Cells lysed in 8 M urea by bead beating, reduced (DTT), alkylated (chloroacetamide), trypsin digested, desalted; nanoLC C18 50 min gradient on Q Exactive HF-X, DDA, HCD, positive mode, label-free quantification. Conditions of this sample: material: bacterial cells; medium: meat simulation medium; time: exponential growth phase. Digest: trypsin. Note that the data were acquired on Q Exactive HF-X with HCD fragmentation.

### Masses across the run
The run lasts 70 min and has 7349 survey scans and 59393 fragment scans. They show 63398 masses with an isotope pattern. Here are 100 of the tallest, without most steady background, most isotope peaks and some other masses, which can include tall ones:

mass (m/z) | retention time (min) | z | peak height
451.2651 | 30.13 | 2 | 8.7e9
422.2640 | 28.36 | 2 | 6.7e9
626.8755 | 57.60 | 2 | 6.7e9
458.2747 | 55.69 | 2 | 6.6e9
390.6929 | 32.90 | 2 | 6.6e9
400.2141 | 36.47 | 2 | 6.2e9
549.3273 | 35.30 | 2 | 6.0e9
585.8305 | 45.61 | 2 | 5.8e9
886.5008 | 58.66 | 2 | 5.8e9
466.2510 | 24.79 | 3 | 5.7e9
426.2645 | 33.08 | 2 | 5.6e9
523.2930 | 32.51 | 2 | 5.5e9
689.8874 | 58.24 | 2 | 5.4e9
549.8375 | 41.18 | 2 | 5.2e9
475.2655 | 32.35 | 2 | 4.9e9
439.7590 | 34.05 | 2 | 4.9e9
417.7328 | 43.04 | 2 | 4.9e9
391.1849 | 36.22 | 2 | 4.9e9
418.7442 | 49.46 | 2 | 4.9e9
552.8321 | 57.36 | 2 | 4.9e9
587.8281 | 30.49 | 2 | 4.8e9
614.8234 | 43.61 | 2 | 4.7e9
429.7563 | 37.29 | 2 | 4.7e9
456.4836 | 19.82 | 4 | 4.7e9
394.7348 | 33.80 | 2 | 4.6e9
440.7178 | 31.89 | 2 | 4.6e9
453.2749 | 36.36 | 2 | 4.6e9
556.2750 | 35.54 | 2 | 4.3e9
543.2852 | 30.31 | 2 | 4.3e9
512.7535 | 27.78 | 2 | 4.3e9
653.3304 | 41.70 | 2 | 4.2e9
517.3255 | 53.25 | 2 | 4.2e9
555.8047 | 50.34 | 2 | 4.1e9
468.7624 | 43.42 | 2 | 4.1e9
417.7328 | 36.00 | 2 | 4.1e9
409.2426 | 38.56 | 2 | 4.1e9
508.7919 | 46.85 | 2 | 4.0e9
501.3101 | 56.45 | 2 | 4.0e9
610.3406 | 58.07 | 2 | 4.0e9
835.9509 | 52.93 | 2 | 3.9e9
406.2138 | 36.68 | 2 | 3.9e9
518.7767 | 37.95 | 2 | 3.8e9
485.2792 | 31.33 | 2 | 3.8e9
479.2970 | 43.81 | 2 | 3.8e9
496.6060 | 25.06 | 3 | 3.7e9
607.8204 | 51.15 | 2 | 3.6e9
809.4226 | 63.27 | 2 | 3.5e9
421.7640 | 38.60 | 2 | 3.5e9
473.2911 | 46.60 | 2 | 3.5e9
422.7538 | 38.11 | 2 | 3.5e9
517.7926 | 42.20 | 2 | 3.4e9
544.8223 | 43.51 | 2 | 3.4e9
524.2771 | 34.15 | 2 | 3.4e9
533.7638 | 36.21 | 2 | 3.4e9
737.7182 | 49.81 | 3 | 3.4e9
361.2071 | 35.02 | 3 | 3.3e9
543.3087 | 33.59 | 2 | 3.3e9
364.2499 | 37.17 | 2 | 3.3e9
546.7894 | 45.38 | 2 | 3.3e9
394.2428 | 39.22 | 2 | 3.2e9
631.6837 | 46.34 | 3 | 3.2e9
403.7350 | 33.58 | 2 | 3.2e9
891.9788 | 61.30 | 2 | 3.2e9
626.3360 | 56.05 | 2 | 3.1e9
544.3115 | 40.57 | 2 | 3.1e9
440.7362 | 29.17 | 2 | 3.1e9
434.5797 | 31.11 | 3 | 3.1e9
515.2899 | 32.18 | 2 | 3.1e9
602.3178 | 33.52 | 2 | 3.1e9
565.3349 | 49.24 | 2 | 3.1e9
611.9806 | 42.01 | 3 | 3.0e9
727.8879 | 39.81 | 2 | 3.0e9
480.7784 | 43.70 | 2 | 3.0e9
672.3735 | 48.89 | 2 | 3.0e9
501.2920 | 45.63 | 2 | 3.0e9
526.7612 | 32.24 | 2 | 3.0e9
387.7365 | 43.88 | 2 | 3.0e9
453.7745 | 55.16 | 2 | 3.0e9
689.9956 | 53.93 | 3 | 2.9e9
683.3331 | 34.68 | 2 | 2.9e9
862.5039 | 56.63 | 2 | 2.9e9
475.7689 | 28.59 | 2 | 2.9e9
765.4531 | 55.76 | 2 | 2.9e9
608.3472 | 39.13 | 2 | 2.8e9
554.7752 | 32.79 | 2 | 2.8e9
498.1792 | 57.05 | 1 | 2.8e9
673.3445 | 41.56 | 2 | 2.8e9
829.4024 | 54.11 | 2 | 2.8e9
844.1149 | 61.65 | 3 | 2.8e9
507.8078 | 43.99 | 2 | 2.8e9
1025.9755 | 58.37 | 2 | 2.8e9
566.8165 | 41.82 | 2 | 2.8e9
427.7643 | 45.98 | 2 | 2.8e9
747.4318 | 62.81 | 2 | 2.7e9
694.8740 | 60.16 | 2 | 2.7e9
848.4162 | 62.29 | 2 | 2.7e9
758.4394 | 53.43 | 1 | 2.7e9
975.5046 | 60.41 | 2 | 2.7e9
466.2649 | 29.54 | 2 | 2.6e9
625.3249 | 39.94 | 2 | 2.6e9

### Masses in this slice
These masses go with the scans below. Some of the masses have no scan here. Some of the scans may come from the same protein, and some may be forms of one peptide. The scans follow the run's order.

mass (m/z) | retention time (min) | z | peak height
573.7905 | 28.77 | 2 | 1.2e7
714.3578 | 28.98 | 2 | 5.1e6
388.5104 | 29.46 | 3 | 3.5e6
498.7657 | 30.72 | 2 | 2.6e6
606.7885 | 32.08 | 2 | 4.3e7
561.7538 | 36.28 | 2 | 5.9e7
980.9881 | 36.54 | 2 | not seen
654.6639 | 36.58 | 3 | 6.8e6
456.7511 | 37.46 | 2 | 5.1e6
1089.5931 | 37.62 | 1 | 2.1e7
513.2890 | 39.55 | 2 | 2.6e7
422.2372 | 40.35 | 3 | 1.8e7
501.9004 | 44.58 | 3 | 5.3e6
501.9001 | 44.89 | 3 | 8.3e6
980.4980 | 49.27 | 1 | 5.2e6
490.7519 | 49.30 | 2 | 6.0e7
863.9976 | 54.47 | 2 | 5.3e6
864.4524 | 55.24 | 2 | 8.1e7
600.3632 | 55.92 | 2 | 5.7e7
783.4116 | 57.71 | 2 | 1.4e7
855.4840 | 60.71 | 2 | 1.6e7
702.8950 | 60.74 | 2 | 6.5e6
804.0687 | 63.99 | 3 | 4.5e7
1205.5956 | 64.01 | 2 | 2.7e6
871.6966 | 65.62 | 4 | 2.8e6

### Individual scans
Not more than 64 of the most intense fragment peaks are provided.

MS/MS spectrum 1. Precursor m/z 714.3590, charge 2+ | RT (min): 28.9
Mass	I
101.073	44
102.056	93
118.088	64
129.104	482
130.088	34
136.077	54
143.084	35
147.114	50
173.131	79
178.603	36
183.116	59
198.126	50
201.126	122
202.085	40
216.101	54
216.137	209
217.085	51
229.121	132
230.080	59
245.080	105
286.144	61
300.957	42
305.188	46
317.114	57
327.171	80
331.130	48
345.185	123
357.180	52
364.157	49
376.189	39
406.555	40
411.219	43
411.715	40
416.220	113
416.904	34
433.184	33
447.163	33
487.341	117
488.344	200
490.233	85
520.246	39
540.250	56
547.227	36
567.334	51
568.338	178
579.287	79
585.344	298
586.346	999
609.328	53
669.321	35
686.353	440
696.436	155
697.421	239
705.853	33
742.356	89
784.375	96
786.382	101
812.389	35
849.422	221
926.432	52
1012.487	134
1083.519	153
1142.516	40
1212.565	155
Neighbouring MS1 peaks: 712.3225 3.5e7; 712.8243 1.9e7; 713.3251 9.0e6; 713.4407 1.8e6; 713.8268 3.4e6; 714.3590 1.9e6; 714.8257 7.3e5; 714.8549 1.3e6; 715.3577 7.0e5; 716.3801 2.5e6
Explained peaks:
ion	m/z
y1-H2O	129.10
y6	686.35
y7	849.42
b2	216.14
y10	1212.57
y9	1083.52
y8	1012.49
b3	345.19
b4	416.22
immonium E	102.06
b6	742.36
y4	490.23
b3-H2O	327.17
b5	579.29
int. PVNND	540.25
immonium Y	136.08
b2-H2O	198.13
y1	147.11
int. EAY	364.16
y3	376.19
y6-NH3	669.32
y1-NH3	130.09
First choice: SKEAYYPVNNDK
Conf.: 0.90
Close rivals: -

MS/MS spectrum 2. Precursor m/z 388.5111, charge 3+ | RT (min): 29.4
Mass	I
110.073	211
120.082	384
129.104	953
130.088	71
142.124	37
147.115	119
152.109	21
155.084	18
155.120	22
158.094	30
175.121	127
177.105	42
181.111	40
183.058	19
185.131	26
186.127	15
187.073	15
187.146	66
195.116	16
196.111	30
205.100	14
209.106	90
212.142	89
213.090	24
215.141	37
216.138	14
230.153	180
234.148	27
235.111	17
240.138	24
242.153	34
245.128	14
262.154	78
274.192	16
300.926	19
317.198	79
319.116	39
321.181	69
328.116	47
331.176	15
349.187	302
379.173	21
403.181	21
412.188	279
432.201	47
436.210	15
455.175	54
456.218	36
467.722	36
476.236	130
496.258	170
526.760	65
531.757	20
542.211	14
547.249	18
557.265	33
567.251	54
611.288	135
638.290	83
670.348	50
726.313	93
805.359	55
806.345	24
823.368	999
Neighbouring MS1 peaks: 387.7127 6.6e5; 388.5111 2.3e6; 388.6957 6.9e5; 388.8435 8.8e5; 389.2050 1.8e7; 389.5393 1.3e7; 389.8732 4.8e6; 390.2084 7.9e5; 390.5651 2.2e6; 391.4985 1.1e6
Explained peaks: -
First choice: none found

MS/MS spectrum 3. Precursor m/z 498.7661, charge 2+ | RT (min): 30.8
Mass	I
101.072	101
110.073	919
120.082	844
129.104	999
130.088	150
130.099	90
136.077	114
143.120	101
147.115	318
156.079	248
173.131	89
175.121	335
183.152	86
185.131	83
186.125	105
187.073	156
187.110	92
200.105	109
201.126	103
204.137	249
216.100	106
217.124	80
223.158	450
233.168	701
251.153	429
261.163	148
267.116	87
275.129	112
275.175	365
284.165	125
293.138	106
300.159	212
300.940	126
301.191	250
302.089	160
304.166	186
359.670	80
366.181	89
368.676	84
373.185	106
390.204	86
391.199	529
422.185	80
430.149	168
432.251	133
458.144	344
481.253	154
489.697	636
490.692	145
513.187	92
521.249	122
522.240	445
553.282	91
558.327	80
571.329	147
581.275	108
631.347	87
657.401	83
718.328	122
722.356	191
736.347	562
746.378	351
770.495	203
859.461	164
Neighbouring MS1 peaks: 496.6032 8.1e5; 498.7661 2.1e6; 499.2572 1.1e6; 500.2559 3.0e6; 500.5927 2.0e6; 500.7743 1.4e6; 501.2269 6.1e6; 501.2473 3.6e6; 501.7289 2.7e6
Explained peaks:
ion	m/z
y1-H2O	129.10
immonium H	110.07
a2	223.16
b2	251.15
y3	275.18
y8	746.38
y1	147.12
y2	204.14
int. LAD	300.16
b7	722.36
b6^2	304.17
y9	859.46
y1-NH3	130.09
y2-H2O	186.13
y2-NH3	187.11
b3	366.18
y7	631.35
y4	390.20
First choice: HLDGLADAGK
Conf.: 0.99
Close rivals: -

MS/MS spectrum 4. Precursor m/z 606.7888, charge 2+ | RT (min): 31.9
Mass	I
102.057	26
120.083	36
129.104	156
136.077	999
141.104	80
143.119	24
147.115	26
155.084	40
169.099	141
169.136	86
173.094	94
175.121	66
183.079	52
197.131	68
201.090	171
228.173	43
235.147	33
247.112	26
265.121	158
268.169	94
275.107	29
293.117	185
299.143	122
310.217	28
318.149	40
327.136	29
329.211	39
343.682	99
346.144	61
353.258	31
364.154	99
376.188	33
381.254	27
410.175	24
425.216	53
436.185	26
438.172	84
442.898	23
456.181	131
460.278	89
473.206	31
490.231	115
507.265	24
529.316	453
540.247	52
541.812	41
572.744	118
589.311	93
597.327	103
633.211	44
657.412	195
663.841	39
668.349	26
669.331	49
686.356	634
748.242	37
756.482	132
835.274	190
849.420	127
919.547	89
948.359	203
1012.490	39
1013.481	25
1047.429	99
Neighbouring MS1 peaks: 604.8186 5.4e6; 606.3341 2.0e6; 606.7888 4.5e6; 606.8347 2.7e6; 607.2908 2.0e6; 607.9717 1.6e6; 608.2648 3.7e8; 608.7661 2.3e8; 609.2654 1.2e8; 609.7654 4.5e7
Compared with scan 1, this peptide measures about 215.14 Da lighter. Shared peaks include scan 1's y1, y3, y4, y6, y7 and y8. Moved by the same mass: scan 1's b5 to 364.15 (b3 here).
Explained peaks:
ion	m/z
immonium Y	136.08
y6	686.36
b2	201.09
y1-H2O	129.10
y7	849.42
int. YY-CO	299.14
y4	490.23
b3	364.15
y6^2	343.68
a2	173.09
int. PV-CO	169.14
int. PV	197.13
b3-H2O	346.14
y7^2	425.22
int. PVNND	540.25
b2-H2O	183.08
y6-NH3	669.33
y8	1012.49
y3	376.19
y4-NH3	473.21
int. YY	327.14
a1	102.06
y1	147.12
y6-H2O	668.35
First choice: EAYYPVNNDK
Conf.: 0.99
Close rivals: -
Further peaks fit a co-eluting peptide: EYYVKPSVAR, charge 2, m/z 606.34; its peaks: y1 175.12, b2 293.12, b3 456.18, y5 529.32, y6 657.41, y7 756.48, y8 919.55

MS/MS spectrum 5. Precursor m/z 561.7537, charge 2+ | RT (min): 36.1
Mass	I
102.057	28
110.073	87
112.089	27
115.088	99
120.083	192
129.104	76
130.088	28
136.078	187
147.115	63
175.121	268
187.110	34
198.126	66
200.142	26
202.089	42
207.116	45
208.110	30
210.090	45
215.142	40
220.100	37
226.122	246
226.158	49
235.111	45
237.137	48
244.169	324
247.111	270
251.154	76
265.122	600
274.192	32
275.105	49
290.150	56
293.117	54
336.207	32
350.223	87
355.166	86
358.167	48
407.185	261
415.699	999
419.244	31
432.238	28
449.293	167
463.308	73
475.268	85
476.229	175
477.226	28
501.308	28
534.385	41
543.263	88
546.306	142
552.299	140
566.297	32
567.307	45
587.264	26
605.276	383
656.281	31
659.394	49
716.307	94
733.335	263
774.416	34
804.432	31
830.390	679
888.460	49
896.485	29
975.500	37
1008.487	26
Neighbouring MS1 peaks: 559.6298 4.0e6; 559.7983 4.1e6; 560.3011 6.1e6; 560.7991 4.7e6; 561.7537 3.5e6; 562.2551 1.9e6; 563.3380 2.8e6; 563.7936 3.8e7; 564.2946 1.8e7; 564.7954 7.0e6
Explained peaks:
ion	m/z
y6^2	415.70
y6	830.39
a2	265.12
y4	605.28
y1	175.12
y5	733.34
y6-NH3^2	407.19
int. PQ	226.12
immonium Y	136.08
y3	476.23
y5-NH3	716.31
int. PQE	355.17
int. PQ-CO	198.13
y2	290.15
b2	293.12
b2-H2O	275.11
y5-H2O^2	358.17
int. PQEWD	656.28
a1	102.06
immonium R-NH3	112.09
y4-H2O	587.26
First choice: EYPQEWDR
Conf.: 0.99
Close rivals: -
Further peaks fit a co-eluting peptide: FSNDLAGGVSR, charge 2, m/z 561.79; its peaks: b2 235.11, y5 475.27, y6 546.31, y7 659.39, y8 774.42, y9 888.46, y10 975.50

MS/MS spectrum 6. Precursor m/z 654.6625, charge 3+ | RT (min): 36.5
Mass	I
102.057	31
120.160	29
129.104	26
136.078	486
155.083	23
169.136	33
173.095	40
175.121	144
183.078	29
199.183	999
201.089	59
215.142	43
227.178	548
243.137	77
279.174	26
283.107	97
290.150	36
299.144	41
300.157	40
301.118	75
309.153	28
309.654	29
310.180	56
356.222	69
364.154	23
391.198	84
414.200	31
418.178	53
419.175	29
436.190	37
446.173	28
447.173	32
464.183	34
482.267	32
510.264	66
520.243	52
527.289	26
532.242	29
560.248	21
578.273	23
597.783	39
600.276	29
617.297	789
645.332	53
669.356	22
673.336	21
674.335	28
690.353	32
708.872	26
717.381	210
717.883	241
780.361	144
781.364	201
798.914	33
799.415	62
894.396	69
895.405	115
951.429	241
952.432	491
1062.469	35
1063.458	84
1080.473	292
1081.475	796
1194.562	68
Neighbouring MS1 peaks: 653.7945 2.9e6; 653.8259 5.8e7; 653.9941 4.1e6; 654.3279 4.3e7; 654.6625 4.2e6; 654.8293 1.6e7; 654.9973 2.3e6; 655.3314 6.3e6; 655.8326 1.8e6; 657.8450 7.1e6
Explained peaks:
ion	m/z
b8 isotope	952.43
immonium Y	136.08
y12^2 isotope	717.88
b8	951.43
y12^2	717.38
b10	1194.56
y13^2 isotope	799.42
b2	201.09
y2	310.18
a2	173.10
b10^2	597.78
y13^2	798.91
a1	102.06
b2-H2O	183.08
y1-H2O	129.10
y12-NH3^2	708.87
b3	364.15
First choice: EAYYPVNNDKNTQIYK at M+2
Conf.: 0.55
Close rivals: -

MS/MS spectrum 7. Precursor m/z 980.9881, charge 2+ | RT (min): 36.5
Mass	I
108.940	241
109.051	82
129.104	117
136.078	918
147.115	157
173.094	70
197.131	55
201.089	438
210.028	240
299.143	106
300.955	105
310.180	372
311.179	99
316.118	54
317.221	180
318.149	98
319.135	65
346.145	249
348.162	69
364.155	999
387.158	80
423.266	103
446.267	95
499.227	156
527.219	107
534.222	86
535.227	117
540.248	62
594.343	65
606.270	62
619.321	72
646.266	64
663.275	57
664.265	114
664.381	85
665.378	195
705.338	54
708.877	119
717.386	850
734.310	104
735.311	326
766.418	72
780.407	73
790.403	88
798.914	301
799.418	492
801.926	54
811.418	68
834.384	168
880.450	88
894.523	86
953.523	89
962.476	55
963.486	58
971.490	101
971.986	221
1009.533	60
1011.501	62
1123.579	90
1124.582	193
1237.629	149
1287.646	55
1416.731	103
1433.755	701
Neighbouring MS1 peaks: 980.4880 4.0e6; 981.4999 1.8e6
Explained peaks:
ion	m/z
b3	364.16
immonium Y	136.08
y12^2	717.39
y12	1433.76
y13^2 isotope	799.42
b2	201.09
y2	310.18
y13^2	798.91
b3-H2O	346.15
precursor-H2O^2 isotope	971.99
y9 isotope	1124.58
y1	147.12
a4	499.23
y10	1237.63
y1-H2O	129.10
b4	527.22
y3	423.27
y12-NH3	1416.73
precursor-H2O^2	971.49
y9	1123.58
y14^2	880.45
y13-NH3^2	790.40
y7	894.52
y6	766.42
y10^2	619.32
a2	173.09
int. PVNND	540.25
int. PV	197.13
First choice: EAYYPVNNDKNTQIYK at M+1
Conf.: 0.99
Close rivals: -

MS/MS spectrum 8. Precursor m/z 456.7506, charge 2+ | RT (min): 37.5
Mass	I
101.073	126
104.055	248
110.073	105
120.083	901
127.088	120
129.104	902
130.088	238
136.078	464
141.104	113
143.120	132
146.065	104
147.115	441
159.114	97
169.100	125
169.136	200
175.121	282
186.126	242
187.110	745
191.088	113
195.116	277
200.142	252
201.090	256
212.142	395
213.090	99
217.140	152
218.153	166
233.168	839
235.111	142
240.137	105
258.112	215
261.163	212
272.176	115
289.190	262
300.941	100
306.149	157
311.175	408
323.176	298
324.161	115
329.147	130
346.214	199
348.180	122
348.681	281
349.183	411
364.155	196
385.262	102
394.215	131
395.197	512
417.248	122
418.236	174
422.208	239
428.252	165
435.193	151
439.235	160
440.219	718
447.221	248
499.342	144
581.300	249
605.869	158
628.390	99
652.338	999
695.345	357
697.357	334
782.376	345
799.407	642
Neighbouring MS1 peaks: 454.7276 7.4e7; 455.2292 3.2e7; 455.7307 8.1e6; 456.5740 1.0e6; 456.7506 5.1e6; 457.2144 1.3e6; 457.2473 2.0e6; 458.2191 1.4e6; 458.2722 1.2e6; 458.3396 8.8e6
Explained peaks:
ion	m/z
y6	652.34
y1-H2O	129.10
immonium F	120.08
a2	233.17
y7	799.41
immonium Y	136.08
y1	147.12
b6	695.35
y7-NH3	782.38
y3	289.19
y2-H2O	200.14
y5	581.30
y1-NH3	130.09
b2	261.16
int. AYE	364.16
y4	418.24
y2	218.15
int. AYEA	435.19
First choice: IFAYEAAK
Conf.: 0.99
Close rivals: -

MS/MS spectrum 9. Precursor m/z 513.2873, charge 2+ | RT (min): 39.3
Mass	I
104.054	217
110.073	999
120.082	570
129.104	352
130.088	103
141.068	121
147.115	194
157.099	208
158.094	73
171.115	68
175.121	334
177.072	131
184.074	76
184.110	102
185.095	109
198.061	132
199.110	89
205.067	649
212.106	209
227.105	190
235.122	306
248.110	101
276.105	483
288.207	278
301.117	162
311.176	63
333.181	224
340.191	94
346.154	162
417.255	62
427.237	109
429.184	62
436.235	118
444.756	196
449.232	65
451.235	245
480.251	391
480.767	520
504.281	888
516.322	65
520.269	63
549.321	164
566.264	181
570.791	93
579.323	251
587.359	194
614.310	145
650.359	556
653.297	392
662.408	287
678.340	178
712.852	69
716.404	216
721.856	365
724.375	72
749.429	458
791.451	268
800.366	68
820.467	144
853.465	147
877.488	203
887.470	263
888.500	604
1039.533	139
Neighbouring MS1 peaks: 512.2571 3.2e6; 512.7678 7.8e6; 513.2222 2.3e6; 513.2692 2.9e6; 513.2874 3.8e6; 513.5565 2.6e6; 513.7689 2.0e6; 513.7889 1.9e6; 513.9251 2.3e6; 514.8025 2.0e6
Explained peaks:
ion	m/z
immonium H	110.07
precursor-H2O^2	504.28
y8	888.50
immonium F	120.08
y1	175.12
b2	235.12
y6	662.41
y7	791.45
y8^2	444.76
y5	549.32
b3-H2O	346.15
y4	436.24
int. PEI	340.19
y1-NH3	158.09
First choice: HPEIIFGGR
Conf.: 0.99
Close rivals: -
Further peaks fit a co-eluting peptide: M(ox)GAVAVFGEK, charge 2, m/z 512.77; its peaks: y1 147.12, b2 205.07, b3 276.11, y3 333.18, y4 480.25, y5 579.32, y6 650.36, y7 749.43, y8 820.47, y9 877.49

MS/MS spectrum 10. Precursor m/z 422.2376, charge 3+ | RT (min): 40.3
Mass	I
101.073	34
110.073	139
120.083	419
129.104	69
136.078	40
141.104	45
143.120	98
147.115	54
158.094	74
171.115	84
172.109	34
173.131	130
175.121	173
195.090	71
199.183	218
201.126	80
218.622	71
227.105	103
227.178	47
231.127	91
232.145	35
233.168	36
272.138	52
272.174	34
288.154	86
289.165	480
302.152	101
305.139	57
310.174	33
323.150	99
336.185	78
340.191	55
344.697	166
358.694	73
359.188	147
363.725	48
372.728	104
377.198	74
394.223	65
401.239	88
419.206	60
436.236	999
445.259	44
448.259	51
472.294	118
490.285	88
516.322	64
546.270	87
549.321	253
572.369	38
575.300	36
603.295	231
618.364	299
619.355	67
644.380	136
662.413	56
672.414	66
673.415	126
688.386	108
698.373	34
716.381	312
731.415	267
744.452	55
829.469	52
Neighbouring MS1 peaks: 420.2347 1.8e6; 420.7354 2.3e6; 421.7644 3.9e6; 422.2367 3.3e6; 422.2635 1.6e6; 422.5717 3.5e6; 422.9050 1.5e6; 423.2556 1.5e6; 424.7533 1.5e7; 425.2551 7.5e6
Against scan 9, this peptide measures about 239.13 Da heavier. Shared peaks include scan 9's y1, y4, y5 and y6.
Explained peaks:
ion	m/z
y4	436.24
y3	289.17
immonium F	120.08
b6	716.38
y5	549.32
b5	603.30
int. II-CO	199.18
y1	175.12
b3-H2O	359.19
immonium H	110.07
a6	688.39
int. PE	227.11
b5^2	302.15
y1-NH3	158.09
b3	377.20
b6^2	358.69
y4^2	218.62
y4-NH3	419.21
y6	662.41
int. PEI	340.19
y3-NH3	272.14
b7	829.47
int. II	227.18
a5	575.30
y2	232.15
immonium Q	101.07
b6-H2O	698.37
First choice: (pyro)-QKHPEIIFGGR
Conf.: 0.99
Close rivals: -

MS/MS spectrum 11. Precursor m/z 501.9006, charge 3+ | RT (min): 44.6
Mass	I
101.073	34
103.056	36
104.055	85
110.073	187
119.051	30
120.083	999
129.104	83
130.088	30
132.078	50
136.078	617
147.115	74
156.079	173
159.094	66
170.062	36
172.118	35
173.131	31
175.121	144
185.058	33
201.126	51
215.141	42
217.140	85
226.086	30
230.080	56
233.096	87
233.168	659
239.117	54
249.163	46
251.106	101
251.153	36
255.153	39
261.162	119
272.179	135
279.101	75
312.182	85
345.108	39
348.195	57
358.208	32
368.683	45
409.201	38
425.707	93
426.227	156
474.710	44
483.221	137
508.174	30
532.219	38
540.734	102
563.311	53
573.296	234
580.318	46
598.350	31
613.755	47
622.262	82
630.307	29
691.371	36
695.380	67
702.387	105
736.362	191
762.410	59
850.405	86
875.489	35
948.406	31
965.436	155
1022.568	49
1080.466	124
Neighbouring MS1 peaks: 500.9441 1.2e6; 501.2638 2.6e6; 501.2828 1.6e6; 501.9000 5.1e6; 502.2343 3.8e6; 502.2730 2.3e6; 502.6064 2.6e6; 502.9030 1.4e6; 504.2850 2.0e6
Explained peaks:
ion	m/z
immonium F	120.08
a2	233.17
immonium Y	136.08
y4	573.30
y5	736.36
immonium H	110.07
y3	426.23
y7	965.44
y1	175.12
y7^2	483.22
y8	1080.47
b2	261.16
y8^2	540.73
int. YD-CO	251.11
y6^2	425.71
y6	850.41
y2	312.18
y9^2	622.26
int. YD	279.10
int. N(deam)N	230.08
y9-NH3^2	613.76
y5^2	368.68
y7-NH3^2	474.71
int. DN(deam)N	345.11
y8-NH3^2	532.22
y3-NH3	409.20
y7-NH3	948.41
int. YDN(deam)N	508.17
First choice: FIYDN(deam)NYFNHR
Conf.: 0.99
Close rivals: -

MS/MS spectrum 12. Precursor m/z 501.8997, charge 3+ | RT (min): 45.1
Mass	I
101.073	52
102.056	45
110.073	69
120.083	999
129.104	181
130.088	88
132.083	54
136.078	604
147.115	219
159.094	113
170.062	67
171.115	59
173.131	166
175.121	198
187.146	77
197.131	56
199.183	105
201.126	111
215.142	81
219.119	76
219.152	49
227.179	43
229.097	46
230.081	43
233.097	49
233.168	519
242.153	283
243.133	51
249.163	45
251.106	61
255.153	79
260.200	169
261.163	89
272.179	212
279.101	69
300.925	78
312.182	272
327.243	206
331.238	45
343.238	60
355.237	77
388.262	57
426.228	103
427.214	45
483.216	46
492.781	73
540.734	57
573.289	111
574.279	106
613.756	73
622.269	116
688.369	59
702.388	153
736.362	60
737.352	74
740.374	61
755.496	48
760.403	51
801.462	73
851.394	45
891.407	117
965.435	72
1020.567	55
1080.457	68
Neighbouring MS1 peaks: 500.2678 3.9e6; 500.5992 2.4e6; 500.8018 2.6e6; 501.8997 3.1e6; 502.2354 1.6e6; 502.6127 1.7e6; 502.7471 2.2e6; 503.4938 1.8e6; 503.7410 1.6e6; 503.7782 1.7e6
The same precursor as scan 11 and at about the same time. A modification may sit on another residue here, which would move the fragments between the two sites. Recurring here: that scan's y2, y3, y5, y7, y7^2, y8, y8^2 and y9^2.
Explained peaks:
ion	m/z
immonium F	120.08
immonium Y	136.08
a2	233.17
y2	312.18
y1	175.12
y9^2	622.27
y3	426.23
b2	261.16
y9-NH3^2	613.76
y7	965.44
int. YD	279.10
immonium H	110.07
y8	1080.46
int. YD-CO	251.11
y5	736.36
y8^2	540.73
y7^2	483.22
y6	851.39
int. DN	230.08
First choice: FIYDNN(deam)YFNHR
Conf.: 0.55
Close rivals: FIYDNNYFN(deam)HR (confidence 0.30); FIYDN(deam)NYFNHR (confidence 0.05)
The site of the modification is ambiguous.

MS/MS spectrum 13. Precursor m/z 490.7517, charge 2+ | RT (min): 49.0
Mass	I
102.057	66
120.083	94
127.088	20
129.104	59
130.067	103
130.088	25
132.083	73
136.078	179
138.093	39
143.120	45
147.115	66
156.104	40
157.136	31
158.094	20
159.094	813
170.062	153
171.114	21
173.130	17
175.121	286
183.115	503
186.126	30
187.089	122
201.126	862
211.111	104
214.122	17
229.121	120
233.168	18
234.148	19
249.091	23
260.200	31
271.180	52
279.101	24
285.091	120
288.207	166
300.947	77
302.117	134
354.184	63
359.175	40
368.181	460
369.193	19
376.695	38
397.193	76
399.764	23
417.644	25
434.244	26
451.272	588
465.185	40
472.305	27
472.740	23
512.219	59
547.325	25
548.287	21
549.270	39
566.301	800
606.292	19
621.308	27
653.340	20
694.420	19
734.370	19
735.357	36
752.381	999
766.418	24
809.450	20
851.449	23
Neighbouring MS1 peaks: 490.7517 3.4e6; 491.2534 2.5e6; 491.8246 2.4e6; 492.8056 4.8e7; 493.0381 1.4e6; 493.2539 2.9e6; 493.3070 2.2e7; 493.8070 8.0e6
Explained peaks:
ion	m/z
y5	752.38
a2	201.13
immonium W	159.09
y4	566.30
y3	451.27
y5-NH3^2	368.18
y1	175.12
immonium Y	136.08
y2	288.21
int. WD	302.12
b2	229.12
b2-H2O	211.11
b3-H2O	397.19
a1	102.06
b4-H2O	512.22
y2-NH3	271.18
int. WDY	465.19
y4-NH3	549.27
y5^2	376.70
y5-NH3	735.36
y3-NH3	434.24
int. DY	279.10
y6	851.45
y4-H2O	548.29
y1-NH3	158.09
y5-H2O	734.37
First choice: EVWDYIR
Conf.: 0.99
Close rivals: -

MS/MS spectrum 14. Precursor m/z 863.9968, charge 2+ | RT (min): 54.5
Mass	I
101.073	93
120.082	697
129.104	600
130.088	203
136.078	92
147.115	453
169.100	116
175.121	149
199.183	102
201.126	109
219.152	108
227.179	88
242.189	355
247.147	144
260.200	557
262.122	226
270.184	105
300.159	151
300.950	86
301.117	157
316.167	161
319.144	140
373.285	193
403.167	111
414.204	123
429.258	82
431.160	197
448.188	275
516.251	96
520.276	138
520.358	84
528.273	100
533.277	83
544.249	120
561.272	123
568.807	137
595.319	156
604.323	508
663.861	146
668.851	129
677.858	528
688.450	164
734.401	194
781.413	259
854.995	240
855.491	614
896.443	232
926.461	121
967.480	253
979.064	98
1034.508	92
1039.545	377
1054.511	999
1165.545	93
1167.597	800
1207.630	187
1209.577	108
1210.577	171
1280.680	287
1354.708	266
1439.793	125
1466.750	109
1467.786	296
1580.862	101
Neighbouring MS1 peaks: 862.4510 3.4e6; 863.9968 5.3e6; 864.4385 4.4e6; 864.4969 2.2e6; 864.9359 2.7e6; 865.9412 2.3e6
Explained peaks:
ion	m/z
immonium F	120.08
precursor-NH3^2	855.49
y1-H2O	129.10
y2	260.20
b12^2	677.86
b11^2	604.32
y1	147.12
b9	1039.55
y2-H2O	242.19
b13	1467.79
b12	1354.71
precursor-H2O^2	855.00
y1-NH3	130.09
b13^2	734.40
y3	373.29
b11	1207.63
y6	688.45
int. PAF	316.17
b11-H2O^2	595.32
b9^2	520.28
b10^2	568.81
b12-H2O^2	668.85
a13	1439.79
b8	926.46
int. PA	169.10
int. II-CO	199.18
b4	528.27
a1	101.07
int. II	227.18
y4	520.36
int. LPAF	429.26
First choice: QWGRPATELPAFIIK
Conf.: 0.99
Close rivals: -
Further peaks fit a co-eluting peptide: FNGEIISADAMQIYR, charge 2, m/z 864.43; its peaks: y1 175.12, b2 262.12, b3 319.14, b4 448.19, b5 561.27, y6 781.41, y7 896.44, y8 967.48, y9 1054.51, y10 1167.60, y11 1280.68, y13 1466.75

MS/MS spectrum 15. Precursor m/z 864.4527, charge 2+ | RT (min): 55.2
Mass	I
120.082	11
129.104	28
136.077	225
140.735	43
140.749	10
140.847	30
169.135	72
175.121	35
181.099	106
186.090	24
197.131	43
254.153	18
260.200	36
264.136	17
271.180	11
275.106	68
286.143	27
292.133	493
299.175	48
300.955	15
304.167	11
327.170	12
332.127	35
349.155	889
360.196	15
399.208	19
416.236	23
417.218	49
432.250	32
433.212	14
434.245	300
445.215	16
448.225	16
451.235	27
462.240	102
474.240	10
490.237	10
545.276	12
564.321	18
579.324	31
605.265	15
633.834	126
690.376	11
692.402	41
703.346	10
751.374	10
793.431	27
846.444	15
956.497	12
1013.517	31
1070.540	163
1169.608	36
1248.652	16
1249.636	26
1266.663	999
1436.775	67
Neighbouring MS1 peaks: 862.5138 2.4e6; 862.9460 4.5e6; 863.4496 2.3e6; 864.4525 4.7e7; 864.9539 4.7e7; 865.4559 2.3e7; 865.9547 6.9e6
Explained peaks:
ion	m/z
y11	1266.66
b3	349.16
b2	292.13
a4	434.25
immonium Y	136.08
y9	1070.54
y11^2	633.83
b4	462.24
int. PV-CO	169.14
b2-NH3	275.11
y13	1436.78
int. QGI	299.18
int. PV	197.13
y10	1169.61
b3-NH3	332.13
y1	175.12
y8	1013.52
y6	793.43
y3	451.24
y11-NH3	1249.64
int. QG	186.09
y4	564.32
int. PVG	254.15
a2	264.14
b4-NH3	445.22
y11-H2O	1248.65
y7	956.50
y2	304.17
y12^2	690.38
immonium F	120.08
int. PVGGY	474.24
First choice: YQGIPVGGYTQIFER
Conf.: 0.99
Close rivals: -

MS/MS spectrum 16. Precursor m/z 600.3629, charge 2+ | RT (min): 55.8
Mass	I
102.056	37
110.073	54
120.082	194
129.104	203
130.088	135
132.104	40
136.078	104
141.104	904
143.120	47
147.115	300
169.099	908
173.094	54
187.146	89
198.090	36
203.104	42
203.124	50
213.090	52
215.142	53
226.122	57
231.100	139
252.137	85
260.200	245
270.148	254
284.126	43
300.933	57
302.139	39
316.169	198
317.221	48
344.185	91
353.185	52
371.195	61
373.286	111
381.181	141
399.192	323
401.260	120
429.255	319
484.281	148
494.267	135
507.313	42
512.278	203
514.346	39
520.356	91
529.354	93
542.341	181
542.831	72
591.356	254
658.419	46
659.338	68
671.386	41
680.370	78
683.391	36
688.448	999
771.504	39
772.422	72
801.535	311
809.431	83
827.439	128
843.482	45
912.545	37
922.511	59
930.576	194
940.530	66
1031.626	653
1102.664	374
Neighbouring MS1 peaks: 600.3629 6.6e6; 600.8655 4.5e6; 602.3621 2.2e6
Against scan 14, the neutral mass is about 527.27 Da lighter. The peaks in common include that scan's y1, y2, y3, y4 and y6. Shifted by that mass: scan 14's b8 to 399.19 (b4 here), b9 to 512.28 (b5 here), b11 to 680.37 (b7 here), b12 to 827.44 (b8 here), b13 to 940.53 (b9 here).
Explained peaks:
ion	m/z
y6	688.45
b2	169.10
a2	141.10
y9	1031.63
y10	1102.66
b4	399.19
int. LPAF	429.26
y7	801.54
y1	147.12
b3	270.15
precursor-H2O^2	591.36
y2	260.20
b5	512.28
y1-H2O	129.10
int. PAF	316.17
y8	930.58
immonium F	120.08
int. PAFII	542.34
a5	484.28
b4-H2O	381.18
int. TE	231.10
b5-H2O	494.27
y1-NH3	130.09
b8	827.44
y3	373.29
int. TEL	344.19
y4	520.36
b3-H2O	252.14
b8-H2O	809.43
b7	680.37
y10-H2O^2	542.83
b9	940.53
a4	371.20
b9-H2O	922.51
int. AT	173.09
int. TE-H2O	213.09
int. ATE-H2O	284.13
int. TE-CO	203.10
y9-H2O^2	507.31
int. ATE	302.14
immonium E	102.06
First choice: PATELPAFIIK
Conf.: 0.99
Close rivals: -

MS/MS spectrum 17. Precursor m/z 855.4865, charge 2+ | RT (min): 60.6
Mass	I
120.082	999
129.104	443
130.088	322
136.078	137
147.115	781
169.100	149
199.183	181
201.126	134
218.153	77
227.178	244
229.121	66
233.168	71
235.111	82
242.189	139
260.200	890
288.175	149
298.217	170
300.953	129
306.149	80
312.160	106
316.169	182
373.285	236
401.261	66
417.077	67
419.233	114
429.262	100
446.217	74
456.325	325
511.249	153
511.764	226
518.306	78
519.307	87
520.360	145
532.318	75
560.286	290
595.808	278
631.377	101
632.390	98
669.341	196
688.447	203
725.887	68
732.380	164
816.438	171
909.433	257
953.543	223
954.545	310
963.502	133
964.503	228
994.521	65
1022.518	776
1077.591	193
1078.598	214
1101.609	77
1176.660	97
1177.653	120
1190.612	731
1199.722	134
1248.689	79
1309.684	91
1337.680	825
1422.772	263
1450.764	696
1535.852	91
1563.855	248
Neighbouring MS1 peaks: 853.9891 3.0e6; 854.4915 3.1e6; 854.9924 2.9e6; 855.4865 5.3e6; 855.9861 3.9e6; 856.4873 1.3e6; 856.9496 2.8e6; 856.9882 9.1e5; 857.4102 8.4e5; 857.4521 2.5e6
Compared with scan 14, the neutral mass is about 17.02 Da lighter. Recurring here: scan 14's y1, y2, y3, y4 and y6. Shifted by that mass, divided by the ion's charge: that scan's b4 to 511.25, b8 to 909.43, b9 to 1022.52, b9^2 to 511.76, b10^2 to 560.29.
Explained peaks:
ion	m/z
immonium F	120.08
y2	260.20
b12	1337.68
y1	147.12
b9	1022.52
b11	1190.61
b13	1450.76
y1-H2O	129.10
y1-NH3	130.09
b10^2	560.29
b11^2	595.81
a13	1422.77
b8	909.43
b14	1563.86
int. II	227.18
y3	373.29
b9^2	511.76
y6	688.45
b12^2	669.34
int. PAF	316.17
int. II-CO	199.18
b4	511.25
int. PA	169.10
y4	520.36
y2-H2O	242.19
y11	1199.72
a12	1309.68
a14	1535.85
b8-H2O^2	446.22
b13^2	725.89
a9	994.52
First choice: (pyro)-QWGRPATELPAFIIK
Conf.: 0.99
Close rivals: -

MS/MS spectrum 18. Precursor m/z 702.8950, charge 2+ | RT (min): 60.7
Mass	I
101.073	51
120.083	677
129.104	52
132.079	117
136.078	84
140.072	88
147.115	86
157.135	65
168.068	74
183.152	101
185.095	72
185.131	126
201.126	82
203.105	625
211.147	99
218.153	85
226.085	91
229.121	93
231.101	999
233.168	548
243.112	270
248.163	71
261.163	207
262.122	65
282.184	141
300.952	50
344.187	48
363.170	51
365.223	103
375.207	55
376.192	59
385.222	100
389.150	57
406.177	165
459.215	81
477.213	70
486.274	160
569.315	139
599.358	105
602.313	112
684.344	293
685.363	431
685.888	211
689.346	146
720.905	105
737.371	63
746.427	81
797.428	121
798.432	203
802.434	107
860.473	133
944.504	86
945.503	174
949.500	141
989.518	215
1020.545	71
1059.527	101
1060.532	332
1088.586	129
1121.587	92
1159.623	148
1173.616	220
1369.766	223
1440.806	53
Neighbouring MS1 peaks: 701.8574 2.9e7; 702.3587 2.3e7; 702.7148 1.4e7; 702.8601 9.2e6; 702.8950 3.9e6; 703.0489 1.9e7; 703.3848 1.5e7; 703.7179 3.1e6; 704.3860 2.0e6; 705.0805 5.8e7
Explained peaks:
ion	m/z
immonium F	120.08
y6	689.35
y8	949.50
b2	185.13
y5	602.31
y7	802.43
y10	1121.59
y9	1020.55
a2	157.14
First choice: ALVTAFLSPWSGR
Conf.: 0.98
Close rivals: -

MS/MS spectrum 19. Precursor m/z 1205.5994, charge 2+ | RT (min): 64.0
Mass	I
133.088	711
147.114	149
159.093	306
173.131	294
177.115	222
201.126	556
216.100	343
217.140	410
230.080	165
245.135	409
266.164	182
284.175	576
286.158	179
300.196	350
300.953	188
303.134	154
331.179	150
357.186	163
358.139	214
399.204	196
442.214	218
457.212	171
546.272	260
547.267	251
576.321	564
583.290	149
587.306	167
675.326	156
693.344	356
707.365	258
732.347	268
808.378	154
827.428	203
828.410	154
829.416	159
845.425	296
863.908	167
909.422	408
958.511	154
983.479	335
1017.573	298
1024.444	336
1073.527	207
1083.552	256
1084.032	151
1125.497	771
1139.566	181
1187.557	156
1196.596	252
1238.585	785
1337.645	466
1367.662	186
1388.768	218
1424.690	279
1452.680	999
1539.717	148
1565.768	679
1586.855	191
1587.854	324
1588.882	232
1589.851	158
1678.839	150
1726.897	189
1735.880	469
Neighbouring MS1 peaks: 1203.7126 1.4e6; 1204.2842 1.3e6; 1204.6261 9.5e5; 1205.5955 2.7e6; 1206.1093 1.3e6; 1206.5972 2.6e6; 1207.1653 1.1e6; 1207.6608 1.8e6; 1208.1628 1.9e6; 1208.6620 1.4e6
Explained peaks:
ion	m/z
y12	1452.68
y10	1238.59
y9	1125.50
y13	1565.77
y2	284.18
int. LS	201.13
y15	1735.88
y11	1337.65
a2	217.14
b2	245.14
y7	909.42
y5	693.34
int. SQ	216.10
y8	1024.44
b8	845.43
int. LS-CO	173.13
b7	732.35
y4	546.27
precursor-H2O^2	1196.60
b5	547.27
b4-H2O	442.21
b10	1073.53
b8-H2O	827.43
y3	399.20
y2-H2O	266.16
b8-NH3 isotope	829.42
b6	675.33
int. SQS	303.13
b8-NH3	828.41
b9	958.51
y6	808.38
y14	1678.84
y1	147.11
First choice: MLSQSQGLIDVLTDTDFFDHK
Conf.: 0.99
Close rivals: -

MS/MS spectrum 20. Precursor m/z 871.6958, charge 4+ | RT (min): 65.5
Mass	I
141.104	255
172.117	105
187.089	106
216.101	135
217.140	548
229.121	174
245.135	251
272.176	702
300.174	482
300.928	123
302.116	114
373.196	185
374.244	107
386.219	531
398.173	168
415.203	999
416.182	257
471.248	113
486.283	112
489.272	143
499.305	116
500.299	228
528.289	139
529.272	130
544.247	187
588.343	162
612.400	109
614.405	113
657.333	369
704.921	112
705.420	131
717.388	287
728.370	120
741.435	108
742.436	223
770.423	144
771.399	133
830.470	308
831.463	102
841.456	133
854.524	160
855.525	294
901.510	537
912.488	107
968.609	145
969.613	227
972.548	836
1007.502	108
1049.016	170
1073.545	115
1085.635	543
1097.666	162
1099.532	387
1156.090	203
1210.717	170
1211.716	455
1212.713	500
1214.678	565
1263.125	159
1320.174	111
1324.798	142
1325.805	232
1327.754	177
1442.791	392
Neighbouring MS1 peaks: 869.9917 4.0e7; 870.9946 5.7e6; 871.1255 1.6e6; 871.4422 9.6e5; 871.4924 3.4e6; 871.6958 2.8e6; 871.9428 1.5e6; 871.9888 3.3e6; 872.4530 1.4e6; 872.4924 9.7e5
Explained peaks:
ion	m/z
y2	272.18
a2	217.14
y18^2	1099.53
b2	245.14
y19^2	1156.09
y17^2	1049.02
y21^2	1263.13
b10	1073.55
First choice: MLSQSQGLIDVLTDTDFFDHKETLLSEFPR at M+1
Conf.: 0.60
Close rivals: -

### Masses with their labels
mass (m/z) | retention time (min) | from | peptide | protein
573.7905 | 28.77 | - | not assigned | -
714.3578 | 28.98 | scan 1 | SKEAYYPVNNDK | glf
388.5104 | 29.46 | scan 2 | not assigned | -
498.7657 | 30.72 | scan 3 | HLDGLADAGK | glf
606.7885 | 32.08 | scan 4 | EAYYPVNNDK | glf
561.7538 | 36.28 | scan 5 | EYPQEWDR | glf
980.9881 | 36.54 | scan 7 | EAYYPVNNDKNTQIYK at M+1 | glf
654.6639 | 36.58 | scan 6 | EAYYPVNNDKNTQIYK at M+2 (uncertain) | glf, if the peptide is right
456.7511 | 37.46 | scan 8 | IFAYEAAK | glf
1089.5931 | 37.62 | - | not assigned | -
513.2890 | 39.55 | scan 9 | HPEIIFGGR | glf
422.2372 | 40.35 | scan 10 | (pyro)-QKHPEIIFGGR | glf
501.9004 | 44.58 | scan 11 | FIYDN(deam)NYFNHR | glf
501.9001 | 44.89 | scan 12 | FIYDNN(deam)YFNHR (site uncertain) | glf
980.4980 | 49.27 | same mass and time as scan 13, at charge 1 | EVWDYIR | glf
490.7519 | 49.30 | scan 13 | EVWDYIR | glf
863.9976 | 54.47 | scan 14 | QWGRPATELPAFIIK | glf
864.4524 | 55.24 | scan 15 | YQGIPVGGYTQIFER | glf
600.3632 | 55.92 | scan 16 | PATELPAFIIK | glf
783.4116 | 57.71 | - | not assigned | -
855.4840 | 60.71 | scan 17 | (pyro)-QWGRPATELPAFIIK | glf
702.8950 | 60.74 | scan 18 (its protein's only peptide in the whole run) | ALVTAFLSPWSGR | Multidrug efflux MFS transporter (A0A9Q3SW28) (rests on one peptide)
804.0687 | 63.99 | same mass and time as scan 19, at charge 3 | MLSQSQGLIDVLTDTDFFDHK | glf
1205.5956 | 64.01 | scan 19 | MLSQSQGLIDVLTDTDFFDHK | glf
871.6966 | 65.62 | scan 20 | MLSQSQGLIDVLTDTDFFDHKETLLSEFPR at M+1 (uncertain) | glf, if the peptide is right

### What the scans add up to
- Scans 1, 3, 4, 5, 7, 8, 9, 10, 11, 12, 13, 14, 15, 16, 17 and 19: 14 peptides of UDP-galactopyranose mutase (glf, A0A9Q3XSL1). These scans cover residues 23-30, 72-78, 167-181, 187-233, 300-309, 315-340 and 348-358 of its 396 residues. Scans 6 and 20 may belong here too.